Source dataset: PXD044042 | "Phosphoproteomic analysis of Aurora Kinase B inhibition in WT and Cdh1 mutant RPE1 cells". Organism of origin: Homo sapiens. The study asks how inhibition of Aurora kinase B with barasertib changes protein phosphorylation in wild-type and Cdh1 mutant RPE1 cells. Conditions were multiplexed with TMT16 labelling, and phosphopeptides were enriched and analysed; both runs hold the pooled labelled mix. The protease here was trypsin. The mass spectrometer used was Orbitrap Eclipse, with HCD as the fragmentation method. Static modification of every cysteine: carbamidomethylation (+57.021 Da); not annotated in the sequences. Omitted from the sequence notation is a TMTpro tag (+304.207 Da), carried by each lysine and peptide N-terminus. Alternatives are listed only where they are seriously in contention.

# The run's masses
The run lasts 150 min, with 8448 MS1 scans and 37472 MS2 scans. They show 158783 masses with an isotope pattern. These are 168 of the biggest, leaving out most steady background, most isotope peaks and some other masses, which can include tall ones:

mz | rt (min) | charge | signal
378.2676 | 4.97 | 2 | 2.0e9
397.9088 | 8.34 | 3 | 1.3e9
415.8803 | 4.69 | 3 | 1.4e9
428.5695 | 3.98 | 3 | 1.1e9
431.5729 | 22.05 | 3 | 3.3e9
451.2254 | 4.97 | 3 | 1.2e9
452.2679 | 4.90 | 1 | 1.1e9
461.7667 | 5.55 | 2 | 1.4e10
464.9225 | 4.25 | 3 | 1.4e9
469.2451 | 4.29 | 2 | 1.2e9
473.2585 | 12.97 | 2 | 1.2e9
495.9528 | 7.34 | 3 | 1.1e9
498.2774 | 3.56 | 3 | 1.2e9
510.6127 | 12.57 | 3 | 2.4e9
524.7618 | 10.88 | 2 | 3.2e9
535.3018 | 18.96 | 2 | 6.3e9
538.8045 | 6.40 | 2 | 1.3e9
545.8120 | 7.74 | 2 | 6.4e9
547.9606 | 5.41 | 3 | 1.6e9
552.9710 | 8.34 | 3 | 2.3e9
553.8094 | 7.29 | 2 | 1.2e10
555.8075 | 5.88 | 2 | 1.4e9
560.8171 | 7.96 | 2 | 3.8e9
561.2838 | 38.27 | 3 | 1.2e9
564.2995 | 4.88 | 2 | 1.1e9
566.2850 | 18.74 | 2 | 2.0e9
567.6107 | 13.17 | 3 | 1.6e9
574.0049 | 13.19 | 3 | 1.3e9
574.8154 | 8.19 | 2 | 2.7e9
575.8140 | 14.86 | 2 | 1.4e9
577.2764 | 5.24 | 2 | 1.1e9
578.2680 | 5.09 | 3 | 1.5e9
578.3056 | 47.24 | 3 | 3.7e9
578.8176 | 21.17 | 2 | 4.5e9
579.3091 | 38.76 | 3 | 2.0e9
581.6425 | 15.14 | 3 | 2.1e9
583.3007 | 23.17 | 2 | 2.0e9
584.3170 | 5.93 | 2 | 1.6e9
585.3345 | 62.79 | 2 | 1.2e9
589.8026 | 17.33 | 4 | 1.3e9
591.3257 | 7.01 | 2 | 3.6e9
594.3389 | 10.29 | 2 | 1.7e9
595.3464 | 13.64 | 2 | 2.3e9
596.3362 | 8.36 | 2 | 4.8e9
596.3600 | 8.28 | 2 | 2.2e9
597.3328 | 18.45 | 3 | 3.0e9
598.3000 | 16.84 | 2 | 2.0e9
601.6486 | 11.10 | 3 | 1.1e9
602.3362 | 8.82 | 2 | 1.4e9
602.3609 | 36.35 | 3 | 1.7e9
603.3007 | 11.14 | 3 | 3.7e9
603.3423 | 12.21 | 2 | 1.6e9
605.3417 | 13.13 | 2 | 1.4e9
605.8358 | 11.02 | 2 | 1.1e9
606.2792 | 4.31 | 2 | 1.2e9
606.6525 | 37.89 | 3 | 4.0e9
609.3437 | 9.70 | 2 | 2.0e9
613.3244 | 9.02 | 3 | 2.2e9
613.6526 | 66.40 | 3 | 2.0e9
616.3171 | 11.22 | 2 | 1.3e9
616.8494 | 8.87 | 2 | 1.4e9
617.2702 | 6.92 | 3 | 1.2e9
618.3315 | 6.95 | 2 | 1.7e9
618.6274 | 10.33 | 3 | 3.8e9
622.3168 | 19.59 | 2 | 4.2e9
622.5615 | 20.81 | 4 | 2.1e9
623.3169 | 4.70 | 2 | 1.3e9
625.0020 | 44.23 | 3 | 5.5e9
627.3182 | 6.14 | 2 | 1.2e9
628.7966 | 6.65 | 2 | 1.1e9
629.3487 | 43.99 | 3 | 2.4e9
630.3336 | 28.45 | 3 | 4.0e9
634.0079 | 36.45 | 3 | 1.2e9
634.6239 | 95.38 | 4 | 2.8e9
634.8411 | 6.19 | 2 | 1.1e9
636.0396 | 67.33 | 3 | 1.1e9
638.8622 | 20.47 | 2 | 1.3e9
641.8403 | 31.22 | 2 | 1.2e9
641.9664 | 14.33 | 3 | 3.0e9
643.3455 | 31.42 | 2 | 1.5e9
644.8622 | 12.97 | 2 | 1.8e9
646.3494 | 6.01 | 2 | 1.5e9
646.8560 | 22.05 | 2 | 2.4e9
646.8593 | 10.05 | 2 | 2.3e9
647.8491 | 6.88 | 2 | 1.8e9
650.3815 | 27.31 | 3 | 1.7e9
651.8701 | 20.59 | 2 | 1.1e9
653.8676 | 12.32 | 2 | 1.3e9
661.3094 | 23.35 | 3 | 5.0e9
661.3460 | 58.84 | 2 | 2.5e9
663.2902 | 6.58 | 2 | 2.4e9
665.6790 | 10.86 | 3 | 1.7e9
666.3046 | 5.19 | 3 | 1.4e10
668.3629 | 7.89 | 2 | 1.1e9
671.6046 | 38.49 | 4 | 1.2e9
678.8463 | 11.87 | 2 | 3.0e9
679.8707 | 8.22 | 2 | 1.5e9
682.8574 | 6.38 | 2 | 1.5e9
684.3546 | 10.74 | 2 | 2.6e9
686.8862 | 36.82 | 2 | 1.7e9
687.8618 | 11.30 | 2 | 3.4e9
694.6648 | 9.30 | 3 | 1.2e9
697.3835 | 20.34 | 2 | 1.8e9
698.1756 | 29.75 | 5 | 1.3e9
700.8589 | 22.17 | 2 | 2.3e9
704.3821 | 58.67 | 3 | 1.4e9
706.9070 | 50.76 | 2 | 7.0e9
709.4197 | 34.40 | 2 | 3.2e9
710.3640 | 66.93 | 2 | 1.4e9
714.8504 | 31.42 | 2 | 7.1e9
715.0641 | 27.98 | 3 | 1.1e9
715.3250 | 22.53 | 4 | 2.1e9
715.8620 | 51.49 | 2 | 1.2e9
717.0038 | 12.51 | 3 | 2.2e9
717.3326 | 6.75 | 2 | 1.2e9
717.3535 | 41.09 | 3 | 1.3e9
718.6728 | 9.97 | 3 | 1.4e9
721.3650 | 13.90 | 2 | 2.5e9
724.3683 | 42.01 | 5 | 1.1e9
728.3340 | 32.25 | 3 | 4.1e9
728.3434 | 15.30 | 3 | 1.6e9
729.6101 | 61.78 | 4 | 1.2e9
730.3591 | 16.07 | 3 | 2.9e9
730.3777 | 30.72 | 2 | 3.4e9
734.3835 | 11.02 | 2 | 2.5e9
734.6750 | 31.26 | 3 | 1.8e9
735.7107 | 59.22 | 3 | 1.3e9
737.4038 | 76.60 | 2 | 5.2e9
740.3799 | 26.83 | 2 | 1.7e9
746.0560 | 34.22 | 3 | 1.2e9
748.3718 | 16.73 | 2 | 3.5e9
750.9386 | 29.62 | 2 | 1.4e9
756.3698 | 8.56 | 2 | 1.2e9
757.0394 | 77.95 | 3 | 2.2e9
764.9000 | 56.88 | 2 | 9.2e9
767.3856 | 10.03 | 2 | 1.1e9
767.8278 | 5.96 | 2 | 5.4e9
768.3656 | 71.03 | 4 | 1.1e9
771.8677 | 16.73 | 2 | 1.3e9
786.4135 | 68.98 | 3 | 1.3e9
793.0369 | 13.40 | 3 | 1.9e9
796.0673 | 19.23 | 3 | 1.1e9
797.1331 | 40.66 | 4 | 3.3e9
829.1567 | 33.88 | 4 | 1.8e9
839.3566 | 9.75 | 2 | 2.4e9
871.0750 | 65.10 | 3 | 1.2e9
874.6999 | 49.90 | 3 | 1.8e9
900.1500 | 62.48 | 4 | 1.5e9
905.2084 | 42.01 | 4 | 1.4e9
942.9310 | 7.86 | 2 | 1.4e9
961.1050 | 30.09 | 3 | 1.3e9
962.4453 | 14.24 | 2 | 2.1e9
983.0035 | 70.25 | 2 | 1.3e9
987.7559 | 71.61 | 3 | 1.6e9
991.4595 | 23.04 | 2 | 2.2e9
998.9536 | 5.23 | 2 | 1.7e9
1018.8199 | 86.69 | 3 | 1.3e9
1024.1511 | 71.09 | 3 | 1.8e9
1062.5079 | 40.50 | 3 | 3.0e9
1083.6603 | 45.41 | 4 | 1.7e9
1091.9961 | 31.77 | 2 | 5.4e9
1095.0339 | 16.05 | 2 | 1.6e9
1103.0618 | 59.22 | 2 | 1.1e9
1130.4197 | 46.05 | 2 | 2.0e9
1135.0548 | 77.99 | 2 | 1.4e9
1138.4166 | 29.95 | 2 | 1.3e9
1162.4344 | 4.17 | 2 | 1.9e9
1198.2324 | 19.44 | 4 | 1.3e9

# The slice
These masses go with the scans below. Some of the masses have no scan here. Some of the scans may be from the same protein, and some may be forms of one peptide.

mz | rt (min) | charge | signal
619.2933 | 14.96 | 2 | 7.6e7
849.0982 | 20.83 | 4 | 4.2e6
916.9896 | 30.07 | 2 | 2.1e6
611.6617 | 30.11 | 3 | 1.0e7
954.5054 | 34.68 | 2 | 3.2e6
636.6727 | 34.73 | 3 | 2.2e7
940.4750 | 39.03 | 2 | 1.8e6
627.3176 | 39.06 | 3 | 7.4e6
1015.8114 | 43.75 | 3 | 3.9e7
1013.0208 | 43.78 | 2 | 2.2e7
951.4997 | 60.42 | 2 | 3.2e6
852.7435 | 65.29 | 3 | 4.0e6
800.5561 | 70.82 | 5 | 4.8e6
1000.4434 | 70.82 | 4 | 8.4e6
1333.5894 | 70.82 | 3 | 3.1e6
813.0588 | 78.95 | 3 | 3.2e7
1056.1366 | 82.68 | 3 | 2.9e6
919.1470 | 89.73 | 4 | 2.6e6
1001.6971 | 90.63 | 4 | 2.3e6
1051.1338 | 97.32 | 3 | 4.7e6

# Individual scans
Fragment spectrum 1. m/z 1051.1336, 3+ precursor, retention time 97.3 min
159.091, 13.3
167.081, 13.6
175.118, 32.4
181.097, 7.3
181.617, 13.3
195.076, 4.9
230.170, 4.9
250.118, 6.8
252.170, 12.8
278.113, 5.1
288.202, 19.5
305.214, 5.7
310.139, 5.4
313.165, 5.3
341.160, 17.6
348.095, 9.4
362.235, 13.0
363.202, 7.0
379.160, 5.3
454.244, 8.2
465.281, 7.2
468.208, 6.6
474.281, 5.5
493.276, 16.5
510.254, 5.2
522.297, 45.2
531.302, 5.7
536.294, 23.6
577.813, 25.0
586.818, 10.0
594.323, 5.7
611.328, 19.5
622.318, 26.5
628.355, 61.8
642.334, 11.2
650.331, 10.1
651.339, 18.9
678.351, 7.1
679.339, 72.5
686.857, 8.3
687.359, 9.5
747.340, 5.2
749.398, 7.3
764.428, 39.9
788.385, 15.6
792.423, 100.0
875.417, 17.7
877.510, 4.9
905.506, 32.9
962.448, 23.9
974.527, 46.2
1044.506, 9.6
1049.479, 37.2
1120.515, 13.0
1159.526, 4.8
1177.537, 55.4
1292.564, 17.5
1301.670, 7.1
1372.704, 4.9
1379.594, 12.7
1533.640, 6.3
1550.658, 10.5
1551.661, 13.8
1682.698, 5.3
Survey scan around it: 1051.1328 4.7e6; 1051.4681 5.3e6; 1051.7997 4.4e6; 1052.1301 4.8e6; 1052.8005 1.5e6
Putative peptide: GMEGLISPT[Phospho]EAMGNSN[Deamidated]GASSSCPGWLR, 90%
Source protein: Serine/threonine-protein kinase Nek9 (NEK9, Q8TD19)
Explained peaks:
* 159.09 = imm(W)
* 175.12 = y1
* 288.20 = y2
* 305.21 = whole tag
* 341.16 = internal PGW
* 362.24 = b1
* 454.24 = internal PGWL
* 465.28 = a2
* 474.28 = y3
* 493.28 = b2
* 531.30 = y4
* 594.32 = a3
* 611.33 = y5-NH3
* 622.32 = b3
* 628.36 = y5
* 651.34 = a4
* 679.34 = b4
* 764.43 = a5
* 788.39 = y6
* 792.42 = b5
* 875.42 = y7
* 877.51 = a6
* 905.51 = b6
* 962.45 = y8
* 974.53 = b7-H2O
* 1049.48 = y9
* 1120.52 = y10
* 1159.53 = y11-H2O
* 1177.54 = y11
* 1292.56 = y12
* 1301.67 = b10-H3PO4
* 1372.70 = b11-H3PO4
* 1379.59 = y13
* 1533.64 = y15-NH3
* 1550.66 = y15
* 1551.66 = y15 M+1

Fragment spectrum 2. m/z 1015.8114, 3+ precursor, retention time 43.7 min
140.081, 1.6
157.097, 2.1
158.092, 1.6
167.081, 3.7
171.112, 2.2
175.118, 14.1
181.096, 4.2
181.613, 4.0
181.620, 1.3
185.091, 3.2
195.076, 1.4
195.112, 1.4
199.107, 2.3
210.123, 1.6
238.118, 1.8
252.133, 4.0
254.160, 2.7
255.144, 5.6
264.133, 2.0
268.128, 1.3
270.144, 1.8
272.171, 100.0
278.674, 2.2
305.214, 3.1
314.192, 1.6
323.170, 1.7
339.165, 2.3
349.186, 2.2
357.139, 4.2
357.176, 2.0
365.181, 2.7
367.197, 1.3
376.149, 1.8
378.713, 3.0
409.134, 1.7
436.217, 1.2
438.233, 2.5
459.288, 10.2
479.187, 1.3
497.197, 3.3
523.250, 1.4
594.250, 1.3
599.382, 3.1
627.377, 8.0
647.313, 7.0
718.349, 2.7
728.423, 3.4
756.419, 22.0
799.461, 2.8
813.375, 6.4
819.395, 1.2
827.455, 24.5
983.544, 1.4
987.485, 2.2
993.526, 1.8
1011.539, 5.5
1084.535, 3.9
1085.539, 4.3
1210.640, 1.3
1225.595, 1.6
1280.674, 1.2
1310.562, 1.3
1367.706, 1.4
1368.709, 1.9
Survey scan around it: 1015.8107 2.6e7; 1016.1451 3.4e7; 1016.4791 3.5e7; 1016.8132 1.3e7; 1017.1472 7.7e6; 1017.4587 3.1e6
Putative peptide: PGPAEAPSPTASPSGDAS[Phospho]PPATAPYDPR, 70%; else PGPAEAPSPTASPS[Phospho]GDASPPATAPYDPR, 25%
Localization is not certain.
Source protein: Zinc finger CCCH domain-containing protein 4 (ZC3H4, Q9UPT8)
Explained peaks (top candidate):
* 157.10 = internal PS-CO
* 158.09 = y1-NH3
* 167.08 = internal PS-H2O
* 171.11 = internal PT-CO
* 175.12 = y1
* 181.10 = internal PT-H2O
* 185.09 = internal PS
* 195.11 = internal PP
* 199.11 = internal PT
* 252.13 = internal PTA-H2O
* 254.16 = y2-H2O
* 255.14 = y2-NH3
* 270.14 = internal PTA
* 272.17 = y2
* 305.21 = whole tag
* 357.14 = internal PSGD
* 357.18 = internal SPTA
* 367.20 = internal PPAT
* 376.15 = internal PYD
* 438.23 = internal PPATA
* 459.29 = b2
* 599.38 = a4
* 627.38 = b4
* 647.31 = y5
* 718.35 = y6
* 728.42 = a5
* 756.42 = b5
* 799.46 = a6
* 819.40 = y7
* 827.46 = b6
* 983.54 = a8
* 987.49 = y9
* 993.53 = b8-H2O
* 1011.54 = b8
* 1084.54 = y10
* 1085.54 = y10 M+1
* 1280.67 = b11
* 1367.71 = b12
* 1368.71 = b12 M+1

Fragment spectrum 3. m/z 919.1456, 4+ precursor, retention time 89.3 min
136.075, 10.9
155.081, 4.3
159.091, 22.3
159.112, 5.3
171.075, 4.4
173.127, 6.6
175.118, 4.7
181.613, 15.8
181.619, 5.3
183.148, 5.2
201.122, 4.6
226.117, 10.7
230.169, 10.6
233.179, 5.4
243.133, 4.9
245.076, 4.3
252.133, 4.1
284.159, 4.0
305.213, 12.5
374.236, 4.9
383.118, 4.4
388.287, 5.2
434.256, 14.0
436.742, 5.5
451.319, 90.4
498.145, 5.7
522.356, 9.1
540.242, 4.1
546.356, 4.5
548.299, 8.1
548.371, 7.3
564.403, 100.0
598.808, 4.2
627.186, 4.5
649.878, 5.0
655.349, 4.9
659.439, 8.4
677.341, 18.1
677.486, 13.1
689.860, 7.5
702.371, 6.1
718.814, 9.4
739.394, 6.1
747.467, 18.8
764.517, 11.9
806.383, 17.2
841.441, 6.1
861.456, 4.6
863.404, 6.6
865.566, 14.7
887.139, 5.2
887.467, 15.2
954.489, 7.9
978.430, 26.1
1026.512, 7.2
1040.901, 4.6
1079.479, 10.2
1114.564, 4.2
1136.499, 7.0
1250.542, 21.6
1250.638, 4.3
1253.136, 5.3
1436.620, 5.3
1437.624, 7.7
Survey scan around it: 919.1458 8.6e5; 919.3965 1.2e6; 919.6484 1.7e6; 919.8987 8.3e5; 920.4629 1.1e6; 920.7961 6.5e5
Putative peptide: ENEEGDTGNWYS[Phospho]S[Phospho]DEDEGGSSVTSILK, 15%; else ENEEGDTGNWYSSDEDEGGS[Phospho]S[Phospho]VTSILK, 15%; else ENEEGDTGNWYS[Phospho]SDEDEGGS[Phospho]SVTSILK, 10%; else ENEEGDTGNWYSS[Phospho]DEDEGGS[Phospho]SVTSILK, 10%
Localization is not certain.
Source protein: Zinc finger CCCH domain-containing protein 4 (ZC3H4, Q9UPT8), if the peptide is right
Explained peaks (top candidate):
* 136.08 = imm(Y)
* 159.09 = imm(W)
* 173.13 = internal VT-CO
* 201.12 = internal VT
* 245.08 = internal DE
* 305.21 = whole tag
* 434.26 = b1
* 451.32 = y1
* 548.30 = b2
* 564.40 = y2
* 677.34 = b3
* 677.49 = y3
* 764.52 = y4
* 806.38 = b4
* 863.40 = b5
* 865.57 = y5
* 978.43 = b6
* 1079.48 = b7
* 1136.50 = b8
* 1250.54 = b9
* 1436.62 = b10
* 1437.62 = b10 M+1

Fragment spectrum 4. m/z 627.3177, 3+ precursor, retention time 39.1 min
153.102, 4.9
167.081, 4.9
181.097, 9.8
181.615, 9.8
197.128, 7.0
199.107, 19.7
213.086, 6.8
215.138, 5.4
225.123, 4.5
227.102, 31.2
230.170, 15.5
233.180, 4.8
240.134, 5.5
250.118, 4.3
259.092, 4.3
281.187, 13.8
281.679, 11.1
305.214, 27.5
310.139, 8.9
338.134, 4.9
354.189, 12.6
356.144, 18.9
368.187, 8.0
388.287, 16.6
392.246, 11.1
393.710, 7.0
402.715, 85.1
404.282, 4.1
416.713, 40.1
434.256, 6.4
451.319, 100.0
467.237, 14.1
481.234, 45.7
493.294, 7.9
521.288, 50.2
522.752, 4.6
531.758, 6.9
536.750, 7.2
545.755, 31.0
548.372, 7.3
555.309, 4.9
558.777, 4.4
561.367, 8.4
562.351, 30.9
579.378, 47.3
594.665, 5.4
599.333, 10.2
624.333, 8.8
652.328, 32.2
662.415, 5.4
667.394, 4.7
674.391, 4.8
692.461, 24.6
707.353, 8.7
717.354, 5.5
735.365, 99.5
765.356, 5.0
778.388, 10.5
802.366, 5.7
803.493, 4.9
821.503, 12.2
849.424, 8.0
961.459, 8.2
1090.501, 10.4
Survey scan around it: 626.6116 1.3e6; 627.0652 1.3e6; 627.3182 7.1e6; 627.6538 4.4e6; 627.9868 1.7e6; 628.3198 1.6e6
Putative peptide: SEMT[Phospho]PEELQK, 99%
Source protein: Small nuclear ribonucleoprotein Sm D2 (SNRPD2, P62316)
Explained peaks:
* 199.11 = internal PE-CO
* 227.10 = internal PE
* 259.09 = internal EE
* 281.68 = y2-NH3++
* 305.21 = whole tag
* 338.13 = internal PEE-H2O
* 356.14 = internal PEE
* 392.25 = b1
* 451.32 = y1
* 493.29 = a2
* 521.29 = b2
* 561.37 = y2-H2O
* 562.35 = y2-NH3
* 579.38 = y2
* 624.33 = a3
* 652.33 = b3
* 692.46 = y3
* 735.37 = b4-H3PO4
* 803.49 = y4-H2O
* 821.50 = y4
* 961.46 = b6-H3PO4
* 1090.50 = b7-H3PO4

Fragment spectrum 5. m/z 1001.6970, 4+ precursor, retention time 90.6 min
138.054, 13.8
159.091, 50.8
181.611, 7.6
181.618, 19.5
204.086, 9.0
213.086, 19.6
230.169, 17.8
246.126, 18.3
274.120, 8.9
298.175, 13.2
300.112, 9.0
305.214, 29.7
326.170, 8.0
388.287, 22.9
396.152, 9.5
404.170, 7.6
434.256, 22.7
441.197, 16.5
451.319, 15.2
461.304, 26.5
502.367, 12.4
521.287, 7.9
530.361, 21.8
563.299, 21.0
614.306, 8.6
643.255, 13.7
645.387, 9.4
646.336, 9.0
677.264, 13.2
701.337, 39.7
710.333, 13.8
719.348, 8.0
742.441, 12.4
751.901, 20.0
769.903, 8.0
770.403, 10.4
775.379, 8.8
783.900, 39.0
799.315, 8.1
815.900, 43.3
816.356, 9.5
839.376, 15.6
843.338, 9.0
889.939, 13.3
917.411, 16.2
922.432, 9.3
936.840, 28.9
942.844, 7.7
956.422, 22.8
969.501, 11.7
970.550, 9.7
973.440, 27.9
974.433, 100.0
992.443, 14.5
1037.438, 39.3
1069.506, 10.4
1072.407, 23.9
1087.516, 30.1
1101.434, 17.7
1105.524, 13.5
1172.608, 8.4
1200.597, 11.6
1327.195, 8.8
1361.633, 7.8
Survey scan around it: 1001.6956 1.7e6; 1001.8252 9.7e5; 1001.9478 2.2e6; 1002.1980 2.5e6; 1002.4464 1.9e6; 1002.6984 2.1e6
Putative peptide: EEM[Oxidation]EM[Oxidation]DPKPDLDSDSWCLLGTDSCRPS[Phospho]L, 98%
Source protein: Serine/threonine-protein kinase Nek9 (NEK9, Q8TD19)
Explained peaks:
* 159.09 = imm(W)
* 298.18 = y3-H3PO4
* 305.21 = whole tag
* 326.17 = internal PDL
* 396.15 = y3
* 404.17 = internal SCR
* 434.26 = b1
* 441.20 = internal PDLD
* 563.30 = b2
* 614.31 = y5-H3PO4
* 643.26 = internal PDLDSD
* 645.39 = internal DPK
* 646.34 = b3-CH4SO
* 701.34 = y6-H3PO4
* 710.33 = b3
* 742.44 = internal DPKP
* 775.38 = b4-CH4SO
* 799.32 = y6
* 815.90 = b8++
* 839.38 = b4
* 917.41 = y8-H3PO4
* 970.55 = internal PKPDLD
* 974.43 = y9-H3PO4
* 1037.44 = b6-CH4SO
* 1072.41 = y9
* 1087.52 = y10-H3PO4
* 1101.43 = b6
* 1200.60 = y11-H3PO4

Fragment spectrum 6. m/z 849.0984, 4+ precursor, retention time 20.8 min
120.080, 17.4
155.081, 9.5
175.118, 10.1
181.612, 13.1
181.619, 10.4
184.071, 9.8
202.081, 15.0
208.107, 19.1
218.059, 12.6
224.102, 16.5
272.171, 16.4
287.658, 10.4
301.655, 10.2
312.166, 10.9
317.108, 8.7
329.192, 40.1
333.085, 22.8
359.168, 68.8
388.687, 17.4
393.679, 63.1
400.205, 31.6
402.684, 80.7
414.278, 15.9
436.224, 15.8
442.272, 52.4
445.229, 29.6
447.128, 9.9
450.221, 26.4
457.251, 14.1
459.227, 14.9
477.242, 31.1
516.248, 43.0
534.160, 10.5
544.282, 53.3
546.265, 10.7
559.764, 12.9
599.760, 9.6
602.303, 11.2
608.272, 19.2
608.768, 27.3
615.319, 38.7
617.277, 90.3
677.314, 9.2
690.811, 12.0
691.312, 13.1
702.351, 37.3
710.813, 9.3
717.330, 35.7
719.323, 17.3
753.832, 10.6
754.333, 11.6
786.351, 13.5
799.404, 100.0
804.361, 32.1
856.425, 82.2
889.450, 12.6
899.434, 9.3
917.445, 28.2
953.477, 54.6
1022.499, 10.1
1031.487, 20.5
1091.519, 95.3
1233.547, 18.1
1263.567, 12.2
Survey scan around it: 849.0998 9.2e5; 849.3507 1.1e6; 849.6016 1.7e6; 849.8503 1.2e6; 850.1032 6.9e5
Putative peptide: HCDSINSDFGSESGGCGDSS[Phospho]PGPSASQGPR, 65%; else HCDSINSDFGS[Phospho]ESGGCGDSSPGPSASQGPR, 20%; else HCDSINSDFGSES[Phospho]GGCGDSSPGPSASQGPR, 5%; else HCDSINSDFGSESGGCGDS[Phospho]SPGPSASQGPR, 5%
Localization is not certain.
Source protein: Serine/threonine-protein kinase Nek9 (NEK9, Q8TD19)
Explained peaks (top candidate):
* 120.08 = imm(F)
* 155.08 = internal PG
* 175.12 = y1
* 184.07 = internal NS-H2O
* 202.08 = internal NS
* 218.06 = internal GC
* 272.17 = y2
* 301.66 = b2++
* 312.17 = y3-NH3
* 317.11 = internal NSD
* 329.19 = y3
* 333.09 = internal CGD
* 359.17 = b3++
* 393.68 = b4-H2O++
* 400.21 = y8++
* 402.68 = b4++
* 414.28 = a1
* 442.27 = b1
* 450.22 = b5-H2O++
* 457.25 = y4
* 459.23 = b5++
* 477.24 = y10++
* 516.25 = b6++
* 544.28 = y5
* 559.76 = b7++
* 602.30 = b2
* 608.27 = b8-H2O++
* 608.77 = b8-NH3++
* 615.32 = y6
* 617.28 = b8++
* 690.81 = b9++
* 691.31 = b9++ M+1
* 702.35 = y7
* 710.81 = b10-NH3++
* 717.33 = b3
* 719.32 = b10++
* 753.83 = b11-H2O++
* 754.33 = b11-H2O++ M+1
* 786.35 = b4-H2O
* 799.40 = y8
* 804.36 = b4
* 856.43 = y9
* 889.45 = a5
* 899.43 = b5-H2O
* 917.45 = b5
* 953.48 = y10
* 1022.50 = y11-H3PO4
* 1031.49 = b6
* 1233.55 = b8

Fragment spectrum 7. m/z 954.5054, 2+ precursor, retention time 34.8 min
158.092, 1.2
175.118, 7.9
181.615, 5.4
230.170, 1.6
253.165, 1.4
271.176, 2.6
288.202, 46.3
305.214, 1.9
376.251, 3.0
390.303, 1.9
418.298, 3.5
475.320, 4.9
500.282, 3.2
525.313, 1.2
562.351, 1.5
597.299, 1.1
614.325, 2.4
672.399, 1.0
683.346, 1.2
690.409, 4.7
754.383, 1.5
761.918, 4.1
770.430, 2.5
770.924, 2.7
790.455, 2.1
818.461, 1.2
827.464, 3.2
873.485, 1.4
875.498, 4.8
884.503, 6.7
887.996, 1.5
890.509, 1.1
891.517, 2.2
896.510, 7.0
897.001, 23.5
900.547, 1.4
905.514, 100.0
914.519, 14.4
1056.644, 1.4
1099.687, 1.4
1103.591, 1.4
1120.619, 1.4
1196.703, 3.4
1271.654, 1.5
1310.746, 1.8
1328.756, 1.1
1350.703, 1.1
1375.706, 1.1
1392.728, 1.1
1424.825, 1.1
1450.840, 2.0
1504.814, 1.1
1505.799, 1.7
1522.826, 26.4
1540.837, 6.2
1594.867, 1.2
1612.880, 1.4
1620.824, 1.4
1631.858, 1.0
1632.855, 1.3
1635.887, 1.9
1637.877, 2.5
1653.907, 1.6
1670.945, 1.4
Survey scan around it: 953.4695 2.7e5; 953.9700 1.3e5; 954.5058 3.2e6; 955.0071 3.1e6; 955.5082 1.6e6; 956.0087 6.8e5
Putative peptide: LGSQPIRAS[Phospho]NPDLR, 99%
Source protein: TRAF2 and NCK-interacting protein kinase (TNIK, Q9UKE5)
Explained peaks:
* 158.09 = y1-NH3
* 175.12 = y1
* 271.18 = y2-NH3
* 288.20 = y2
* 305.21 = whole tag
* 390.30 = a1
* 418.30 = b1
* 475.32 = b2
* 500.28 = y4
* 562.35 = b3
* 597.30 = y5-NH3
* 614.33 = y5
* 672.40 = b4-H2O
* 683.35 = y6-H3PO4
* 690.41 = b4
* 754.38 = y7-H3PO4
* 761.92 = b12-H3PO4++
* 770.43 = b5-NH3
* 818.46 = b13-H3PO4++
* 900.55 = b6
* 905.51 = precursor-H3PO4++
* 1056.64 = b7
* 1120.62 = y10-H3PO4
* 1196.70 = b9-H3PO4
* 1310.75 = b10-H3PO4
* 1392.73 = y13-H3PO4
* 1522.83 = b12-H3PO4

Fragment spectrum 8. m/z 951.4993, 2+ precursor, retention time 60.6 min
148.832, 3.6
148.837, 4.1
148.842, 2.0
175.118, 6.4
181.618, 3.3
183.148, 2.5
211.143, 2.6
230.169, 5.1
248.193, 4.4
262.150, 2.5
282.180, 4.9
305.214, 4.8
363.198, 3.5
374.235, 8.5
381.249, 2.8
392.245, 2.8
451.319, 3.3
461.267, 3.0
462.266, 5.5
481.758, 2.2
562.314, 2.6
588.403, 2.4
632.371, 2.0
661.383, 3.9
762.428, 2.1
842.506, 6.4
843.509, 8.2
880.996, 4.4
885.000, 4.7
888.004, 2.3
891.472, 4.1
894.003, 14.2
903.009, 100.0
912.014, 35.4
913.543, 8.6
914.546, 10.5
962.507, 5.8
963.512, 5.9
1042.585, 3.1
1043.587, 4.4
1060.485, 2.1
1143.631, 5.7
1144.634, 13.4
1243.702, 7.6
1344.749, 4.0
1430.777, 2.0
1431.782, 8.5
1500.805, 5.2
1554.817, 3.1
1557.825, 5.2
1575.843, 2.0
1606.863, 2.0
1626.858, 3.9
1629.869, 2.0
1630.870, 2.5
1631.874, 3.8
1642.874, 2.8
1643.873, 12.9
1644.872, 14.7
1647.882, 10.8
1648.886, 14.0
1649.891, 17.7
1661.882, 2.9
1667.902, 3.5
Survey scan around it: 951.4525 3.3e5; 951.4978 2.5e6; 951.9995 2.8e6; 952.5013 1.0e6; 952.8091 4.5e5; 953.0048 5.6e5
Putative peptide: S[Phospho]STVTEAPIAVVTSR, 65%; else SS[Phospho]TVTEAPIAVVTSR, 25%; else SST[Phospho]VTEAPIAVVTSR, 10%
Localization is not certain.
Source protein: Serine/threonine-protein kinase Nek9 (NEK9, Q8TD19)
Explained peaks (top candidate):
* 175.12 = y1
* 262.15 = y2
* 305.21 = whole tag
* 363.20 = y3
* 461.27 = b2-H3PO4
* 462.27 = y4
* 562.31 = b3-H3PO4
* 632.37 = y6
* 661.38 = b4-H3PO4
* 762.43 = b5-H3PO4
* 842.51 = y8
* 891.47 = b6-H3PO4
* 913.54 = y9
* 962.51 = b7-H3PO4
* 963.51 = b7-H3PO4 M+1
* 1042.59 = y10
* 1060.49 = b7
* 1143.63 = y11
* 1430.78 = y14

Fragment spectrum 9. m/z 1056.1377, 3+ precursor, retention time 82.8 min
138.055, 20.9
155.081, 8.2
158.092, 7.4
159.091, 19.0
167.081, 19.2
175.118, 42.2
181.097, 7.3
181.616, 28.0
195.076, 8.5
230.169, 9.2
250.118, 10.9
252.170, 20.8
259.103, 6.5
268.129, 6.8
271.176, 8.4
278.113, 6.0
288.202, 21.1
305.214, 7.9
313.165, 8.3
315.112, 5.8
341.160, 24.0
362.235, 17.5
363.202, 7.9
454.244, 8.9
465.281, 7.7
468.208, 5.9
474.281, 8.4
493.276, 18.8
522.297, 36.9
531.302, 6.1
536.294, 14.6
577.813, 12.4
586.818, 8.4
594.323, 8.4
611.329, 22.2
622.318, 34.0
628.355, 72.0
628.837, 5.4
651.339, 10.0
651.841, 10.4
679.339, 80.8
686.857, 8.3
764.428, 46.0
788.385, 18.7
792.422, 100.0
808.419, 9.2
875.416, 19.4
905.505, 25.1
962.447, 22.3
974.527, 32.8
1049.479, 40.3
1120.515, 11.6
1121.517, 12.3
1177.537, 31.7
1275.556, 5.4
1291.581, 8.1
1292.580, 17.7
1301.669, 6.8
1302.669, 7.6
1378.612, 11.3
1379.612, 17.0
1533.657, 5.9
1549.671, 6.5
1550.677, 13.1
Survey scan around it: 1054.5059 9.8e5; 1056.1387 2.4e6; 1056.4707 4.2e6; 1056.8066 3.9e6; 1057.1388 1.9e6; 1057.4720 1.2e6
Against scan 1, this peptide measures about 15.01 Da heavier. The peaks in common include scan 1's y4, y5, y6, y7, y8, y9, y10 and y11.
Putative peptide: GMEGLIS[Phospho]PTEAM[Oxidation]GNSNGASSSCPGWLR, 99%
Source protein: Serine/threonine-protein kinase Nek9 (NEK9, Q8TD19)
Explained peaks:
* 155.08 = internal PG
* 158.09 = y1-NH3
* 159.09 = imm(W)
* 175.12 = y1
* 259.10 = internal GNS
* 271.18 = y2-NH3
* 288.20 = y2
* 305.21 = whole tag
* 315.11 = internal CPG
* 341.16 = internal PGW
* 362.24 = b1
* 454.24 = internal PGWL
* 465.28 = a2
* 474.28 = y3
* 493.28 = b2
* 531.30 = y4
* 594.32 = a3
* 611.33 = y5-NH3
* 622.32 = b3
* 628.36 = y5
* 651.34 = a4
* 679.34 = b4
* 764.43 = a5
* 788.39 = y6
* 792.42 = b5
* 875.42 = y7
* 905.51 = b6
* 962.45 = y8
* 974.53 = b7-H3PO4
* 1049.48 = y9
* 1120.52 = y10
* 1121.52 = y10 M+1
* 1177.54 = y11
* 1291.58 = y12
* 1301.67 = b10-H3PO4
* 1302.67 = b10-H3PO4 M+1
* 1378.61 = y13
* 1379.61 = y13 M+1
* 1549.67 = y15

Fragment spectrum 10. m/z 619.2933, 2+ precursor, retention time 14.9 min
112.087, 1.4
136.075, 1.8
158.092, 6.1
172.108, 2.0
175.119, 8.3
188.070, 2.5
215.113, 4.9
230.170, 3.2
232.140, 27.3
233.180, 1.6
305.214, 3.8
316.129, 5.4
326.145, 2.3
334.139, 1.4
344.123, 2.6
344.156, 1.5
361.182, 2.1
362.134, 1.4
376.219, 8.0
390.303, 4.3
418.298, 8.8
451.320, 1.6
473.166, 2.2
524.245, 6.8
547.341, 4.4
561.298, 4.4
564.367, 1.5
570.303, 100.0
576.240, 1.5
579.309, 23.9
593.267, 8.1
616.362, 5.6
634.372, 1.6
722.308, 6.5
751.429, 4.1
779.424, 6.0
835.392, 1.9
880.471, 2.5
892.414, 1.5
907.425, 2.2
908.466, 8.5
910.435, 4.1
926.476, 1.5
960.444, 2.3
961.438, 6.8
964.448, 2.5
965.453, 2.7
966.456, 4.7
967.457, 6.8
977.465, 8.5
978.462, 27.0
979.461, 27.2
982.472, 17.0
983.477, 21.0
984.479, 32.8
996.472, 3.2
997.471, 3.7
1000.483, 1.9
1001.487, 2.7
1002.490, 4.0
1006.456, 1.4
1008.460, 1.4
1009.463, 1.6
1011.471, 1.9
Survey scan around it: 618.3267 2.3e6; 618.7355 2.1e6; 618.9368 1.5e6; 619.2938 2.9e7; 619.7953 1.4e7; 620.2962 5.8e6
Putative peptide: IES[Phospho]YEGR, 99%
Source protein: STARD3 N-terminal-like protein (STARD3NL, O95772)
Explained peaks:
* 112.09 = imm(R-NH3)
* 136.08 = imm(Y)
* 158.09 = y1-NH3
* 175.12 = y1
* 215.11 = y2-NH3
* 232.14 = y2
* 305.21 = whole tag
* 344.16 = y3-NH3
* 361.18 = y3
* 390.30 = a1
* 418.30 = b1
* 524.25 = y4
* 547.34 = b2
* 570.30 = precursor-H3PO4++
* 593.27 = y5-H3PO4
* 616.36 = b3-H3PO4
* 722.31 = y6-H3PO4
* 779.42 = b4-H3PO4
* 908.47 = b5-H3PO4

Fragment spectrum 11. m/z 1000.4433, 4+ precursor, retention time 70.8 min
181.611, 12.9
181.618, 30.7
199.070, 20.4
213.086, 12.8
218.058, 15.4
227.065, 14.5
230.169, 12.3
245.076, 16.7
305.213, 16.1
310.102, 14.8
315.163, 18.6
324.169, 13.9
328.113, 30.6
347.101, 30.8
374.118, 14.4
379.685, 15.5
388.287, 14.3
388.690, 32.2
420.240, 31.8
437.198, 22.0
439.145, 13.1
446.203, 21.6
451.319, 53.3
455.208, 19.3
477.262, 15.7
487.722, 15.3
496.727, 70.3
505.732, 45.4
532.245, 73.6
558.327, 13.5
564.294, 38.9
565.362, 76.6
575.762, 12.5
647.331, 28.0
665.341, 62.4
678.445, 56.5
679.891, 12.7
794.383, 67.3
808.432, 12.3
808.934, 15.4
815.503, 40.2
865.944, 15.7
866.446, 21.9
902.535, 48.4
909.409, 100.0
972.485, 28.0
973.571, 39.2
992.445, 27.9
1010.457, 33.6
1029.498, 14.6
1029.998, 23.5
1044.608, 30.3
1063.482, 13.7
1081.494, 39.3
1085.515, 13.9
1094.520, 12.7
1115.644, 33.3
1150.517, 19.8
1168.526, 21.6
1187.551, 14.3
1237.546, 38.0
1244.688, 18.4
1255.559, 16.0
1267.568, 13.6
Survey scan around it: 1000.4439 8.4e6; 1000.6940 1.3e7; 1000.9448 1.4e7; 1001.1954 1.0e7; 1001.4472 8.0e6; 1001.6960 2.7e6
Putative peptide: DGSTEDTASSLCGEEDT[Phospho]EDEELEAAASHLNK, 95%
Source protein: Transcription factor IIIB 90 kDa subunit (BRF1, Q92994)
Explained peaks:
* 218.06 = internal CG
* 227.07 = internal ED-H2O
* 245.08 = internal ED
* 305.21 = whole tag
* 347.10 = internal CGE
* 374.12 = internal EED
* 420.24 = b1
* 451.32 = y1
* 477.26 = b2
* 558.33 = y8++
* 564.29 = b3
* 565.36 = y2
* 647.33 = b4-H2O
* 665.34 = b4
* 678.45 = y3
* 794.38 = b5
* 808.43 = y12++
* 808.93 = y12++ M+1
* 815.50 = y4
* 865.94 = y13++
* 866.45 = y13++ M+1
* 902.54 = y5
* 909.41 = b6
* 973.57 = y6
* 992.45 = b7-H2O
* 1010.46 = b7
* 1029.50 = y16-H3PO4++
* 1030.00 = y16-H3PO4++ M+1
* 1044.61 = y7
* 1063.48 = b8-H2O
* 1081.49 = b8
* 1115.64 = y8
* 1150.52 = b9-H2O
* 1168.53 = b9
* 1237.55 = b10-H2O
* 1244.69 = y9
* 1255.56 = b10

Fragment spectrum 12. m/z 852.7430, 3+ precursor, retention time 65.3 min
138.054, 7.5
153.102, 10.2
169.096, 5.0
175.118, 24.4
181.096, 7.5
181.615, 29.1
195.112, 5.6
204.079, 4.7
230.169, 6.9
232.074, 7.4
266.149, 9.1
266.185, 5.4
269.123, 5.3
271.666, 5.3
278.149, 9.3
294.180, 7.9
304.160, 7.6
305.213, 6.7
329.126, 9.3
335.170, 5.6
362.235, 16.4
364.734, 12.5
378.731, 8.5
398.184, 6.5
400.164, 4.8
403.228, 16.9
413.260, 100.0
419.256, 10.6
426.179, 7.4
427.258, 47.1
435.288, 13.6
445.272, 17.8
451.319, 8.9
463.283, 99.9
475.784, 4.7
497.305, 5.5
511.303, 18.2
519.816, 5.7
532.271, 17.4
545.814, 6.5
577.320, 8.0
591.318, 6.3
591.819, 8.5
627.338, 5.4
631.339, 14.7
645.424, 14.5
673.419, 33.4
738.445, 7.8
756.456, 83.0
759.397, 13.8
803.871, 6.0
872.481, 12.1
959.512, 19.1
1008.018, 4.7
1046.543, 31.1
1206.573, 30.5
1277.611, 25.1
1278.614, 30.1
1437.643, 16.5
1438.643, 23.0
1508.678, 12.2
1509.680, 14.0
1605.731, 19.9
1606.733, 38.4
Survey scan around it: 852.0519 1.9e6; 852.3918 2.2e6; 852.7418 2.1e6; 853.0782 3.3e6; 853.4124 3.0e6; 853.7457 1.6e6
Putative peptide: GTPLT[Phospho]PPACACSSLQVEVER, 99%
Source protein: Serine/threonine-protein kinase Nek9 (NEK9, Q8TD19)
Explained peaks:
* 169.10 = internal PA
* 175.12 = y1
* 195.11 = internal PP
* 204.08 = internal AC-CO
* 232.07 = internal AC
* 266.15 = internal PPA
* 304.16 = y2
* 305.21 = whole tag
* 329.13 = internal PAC
* 362.24 = b1
* 400.16 = internal PACA
* 403.23 = y3
* 426.18 = internal PPAC
* 435.29 = a2
* 445.27 = b2-H2O
* 463.28 = b2
* 532.27 = y4
* 631.34 = y5
* 645.42 = a4
* 673.42 = b4
* 756.46 = b5-H3PO4
* 759.40 = y6
* 872.48 = y7
* 959.51 = y8
* 1046.54 = y9
* 1206.57 = y10
* 1277.61 = y11
* 1278.61 = precursor++
* 1437.64 = y12
* 1438.64 = y12 M+1
* 1508.68 = y13
* 1509.68 = y13 M+1
* 1605.73 = y14
* 1606.73 = y14 M+1

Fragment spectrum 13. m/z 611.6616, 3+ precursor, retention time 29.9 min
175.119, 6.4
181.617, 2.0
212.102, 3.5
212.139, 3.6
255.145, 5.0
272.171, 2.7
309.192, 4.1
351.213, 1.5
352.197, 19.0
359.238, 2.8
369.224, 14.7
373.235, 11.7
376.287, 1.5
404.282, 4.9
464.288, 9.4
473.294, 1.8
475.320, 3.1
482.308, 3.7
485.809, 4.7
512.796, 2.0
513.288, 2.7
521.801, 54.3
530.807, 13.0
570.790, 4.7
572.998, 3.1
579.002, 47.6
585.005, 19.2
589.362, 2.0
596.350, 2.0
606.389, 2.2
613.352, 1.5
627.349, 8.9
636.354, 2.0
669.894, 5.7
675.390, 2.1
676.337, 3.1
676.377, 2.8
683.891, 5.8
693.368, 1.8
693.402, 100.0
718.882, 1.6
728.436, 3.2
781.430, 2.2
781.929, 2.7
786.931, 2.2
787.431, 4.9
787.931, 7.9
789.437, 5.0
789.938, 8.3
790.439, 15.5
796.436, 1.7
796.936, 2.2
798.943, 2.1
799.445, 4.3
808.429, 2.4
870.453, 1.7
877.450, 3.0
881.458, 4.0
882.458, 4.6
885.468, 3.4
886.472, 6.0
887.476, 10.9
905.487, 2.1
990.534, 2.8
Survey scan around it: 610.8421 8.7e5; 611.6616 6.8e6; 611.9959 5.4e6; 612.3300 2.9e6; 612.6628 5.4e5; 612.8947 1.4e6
Putative peptide: VANRIS[Phospho]DPNLPPR, 99%
Source protein: TRAF2 and NCK-interacting protein kinase (TNIK, Q9UKE5)
Explained peaks:
* 175.12 = y1
* 212.10 = internal PN
* 255.15 = y2-NH3
* 272.17 = y2
* 351.21 = y3-H2O
* 352.20 = y3-NH3
* 369.22 = y3
* 373.24 = b4++
* 376.29 = a1
* 404.28 = b1
* 464.29 = b6-H3PO4++
* 475.32 = b2
* 482.31 = y4
* 521.80 = b7-H3PO4++
* 570.79 = b7++
* 579.00 = precursor-H3PO4+++
* 589.36 = b3
* 596.35 = y5
* 627.35 = b9-H3PO4++
* 676.34 = b9++
* 676.38 = y6-NH3
* 683.89 = b10-H3PO4++
* 693.40 = y6
* 728.44 = b4-NH3
* 808.43 = y7
* 877.45 = y8-H3PO4
* 990.53 = y9-H3PO4

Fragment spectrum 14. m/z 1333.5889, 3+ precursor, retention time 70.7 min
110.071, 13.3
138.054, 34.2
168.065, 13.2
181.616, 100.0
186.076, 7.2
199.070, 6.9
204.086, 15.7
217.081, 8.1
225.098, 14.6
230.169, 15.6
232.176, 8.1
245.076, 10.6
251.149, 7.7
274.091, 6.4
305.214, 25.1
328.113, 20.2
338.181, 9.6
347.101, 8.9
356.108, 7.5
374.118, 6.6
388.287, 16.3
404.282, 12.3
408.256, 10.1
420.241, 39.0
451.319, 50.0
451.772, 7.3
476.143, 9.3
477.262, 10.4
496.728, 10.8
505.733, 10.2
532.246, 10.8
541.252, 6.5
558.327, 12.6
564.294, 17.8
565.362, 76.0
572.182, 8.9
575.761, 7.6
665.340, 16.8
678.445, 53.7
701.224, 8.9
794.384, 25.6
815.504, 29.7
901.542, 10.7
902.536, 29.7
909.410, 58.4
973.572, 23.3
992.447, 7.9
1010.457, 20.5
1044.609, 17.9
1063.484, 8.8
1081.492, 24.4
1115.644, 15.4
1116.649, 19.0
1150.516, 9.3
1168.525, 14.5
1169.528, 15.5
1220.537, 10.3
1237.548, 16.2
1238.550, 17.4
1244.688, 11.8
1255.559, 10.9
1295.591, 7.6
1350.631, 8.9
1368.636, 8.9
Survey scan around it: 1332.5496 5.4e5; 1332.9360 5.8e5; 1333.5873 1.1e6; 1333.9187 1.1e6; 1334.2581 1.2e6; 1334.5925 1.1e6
Same neutral mass as scan 11, in a different charge state and at about the same time. Recurring here: scan 11's y3, y4, y5, y6, y7, y8, y8++ and y9.
Putative peptide: DGSTEDTASSLCGEEDT[Phospho]EDEELEAAASHLNK, 95%
Source protein: Transcription factor IIIB 90 kDa subunit (BRF1, Q92994)
Explained peaks:
* 110.07 = imm(H)
* 199.07 = internal DT-H2O
* 217.08 = internal DT
* 225.10 = internal SH
* 245.08 = internal ED
* 251.15 = internal HL
* 305.21 = whole tag
* 338.18 = internal SHL
* 347.10 = internal CGE
* 356.11 = internal EED-H2O
* 374.12 = internal EED
* 408.26 = y4++
* 420.24 = b1
* 451.32 = y1
* 451.77 = y5++
* 476.14 = internal CGEE
* 477.26 = b2
* 558.33 = y8++
* 564.29 = b3
* 565.36 = y2
* 665.34 = b4
* 678.45 = y3
* 794.38 = b5
* 815.50 = y4
* 902.54 = y5
* 909.41 = b6
* 973.57 = y6
* 992.45 = b7-H2O
* 1010.46 = b7
* 1044.61 = y7
* 1063.48 = b8-H2O
* 1081.49 = b8
* 1115.64 = y8
* 1116.65 = y8 M+1
* 1150.52 = b9-H2O
* 1168.53 = b9
* 1169.53 = b9 M+1
* 1237.55 = b10-H2O
* 1238.55 = b10-H2O M+1
* 1244.69 = y9
* 1255.56 = b10
* 1350.63 = b11-H2O
* 1368.64 = b11

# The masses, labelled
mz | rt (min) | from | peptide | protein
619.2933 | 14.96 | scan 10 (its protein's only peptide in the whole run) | IES[Phospho]YEGR | STARD3NL (rests on one peptide)
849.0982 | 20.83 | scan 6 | HCDSINSDFGSESGGCGDSS[Phospho]PGPSASQGPR (site uncertain) | NEK9
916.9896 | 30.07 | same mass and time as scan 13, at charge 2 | VANRIS[Phospho]DPNLPPR | TNIK
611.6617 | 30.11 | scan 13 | VANRIS[Phospho]DPNLPPR | TNIK
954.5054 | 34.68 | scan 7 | LGSQPIRAS[Phospho]NPDLR | TNIK
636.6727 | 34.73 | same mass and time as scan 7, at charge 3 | LGSQPIRAS[Phospho]NPDLR | TNIK
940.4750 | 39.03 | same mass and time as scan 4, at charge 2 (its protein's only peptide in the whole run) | SEMT[Phospho]PEELQK | SNRPD2 (rests on one peptide)
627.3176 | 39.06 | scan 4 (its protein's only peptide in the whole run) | SEMT[Phospho]PEELQK | SNRPD2 (rests on one peptide)
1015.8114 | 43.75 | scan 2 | PGPAEAPSPTASPSGDAS[Phospho]PPATAPYDPR (site uncertain) | ZC3H4
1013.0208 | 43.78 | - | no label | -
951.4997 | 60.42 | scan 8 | S[Phospho]STVTEAPIAVVTSR (site uncertain) | NEK9
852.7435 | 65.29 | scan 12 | GTPLT[Phospho]PPACACSSLQVEVER | NEK9
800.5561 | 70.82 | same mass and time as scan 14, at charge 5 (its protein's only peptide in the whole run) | DGSTEDTASSLCGEEDT[Phospho]EDEELEAAASHLNK | BRF1 (rests on one peptide)
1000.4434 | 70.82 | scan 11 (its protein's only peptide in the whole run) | DGSTEDTASSLCGEEDT[Phospho]EDEELEAAASHLNK | BRF1 (rests on one peptide)
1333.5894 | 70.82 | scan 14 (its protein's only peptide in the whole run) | DGSTEDTASSLCGEEDT[Phospho]EDEELEAAASHLNK | BRF1 (rests on one peptide)
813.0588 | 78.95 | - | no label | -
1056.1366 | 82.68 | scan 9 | GMEGLIS[Phospho]PTEAM[Oxidation]GNSNGASSSCPGWLR | NEK9
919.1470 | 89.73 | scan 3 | ENEEGDTGNWYS[Phospho]S[Phospho]DEDEGGSSVTSILK (only a guess) | ZC3H4, if the peptide is right
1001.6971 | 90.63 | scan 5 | EEM[Oxidation]EM[Oxidation]DPKPDLDSDSWCLLGTDSCRPS[Phospho]L | NEK9
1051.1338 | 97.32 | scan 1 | GMEGLISPT[Phospho]EAMGNSN[Deamidated]GASSSCPGWLR | NEK9

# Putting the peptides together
- Scans 1, 5, 6, 8, 9 and 12: 5 peptides of Serine/threonine-protein kinase Nek9 (NEK9, Q8TD19). These scans cover residues 10-39, 331-345, 787-813, 882-901 and 952-979 of its 979 residues.
- Scans 7 and 13: 2 peptides of TRAF2 and NCK-interacting protein kinase (TNIK, Q9UKE5). These scans cover residues 555-567 and 699-712 of its 1360 residues.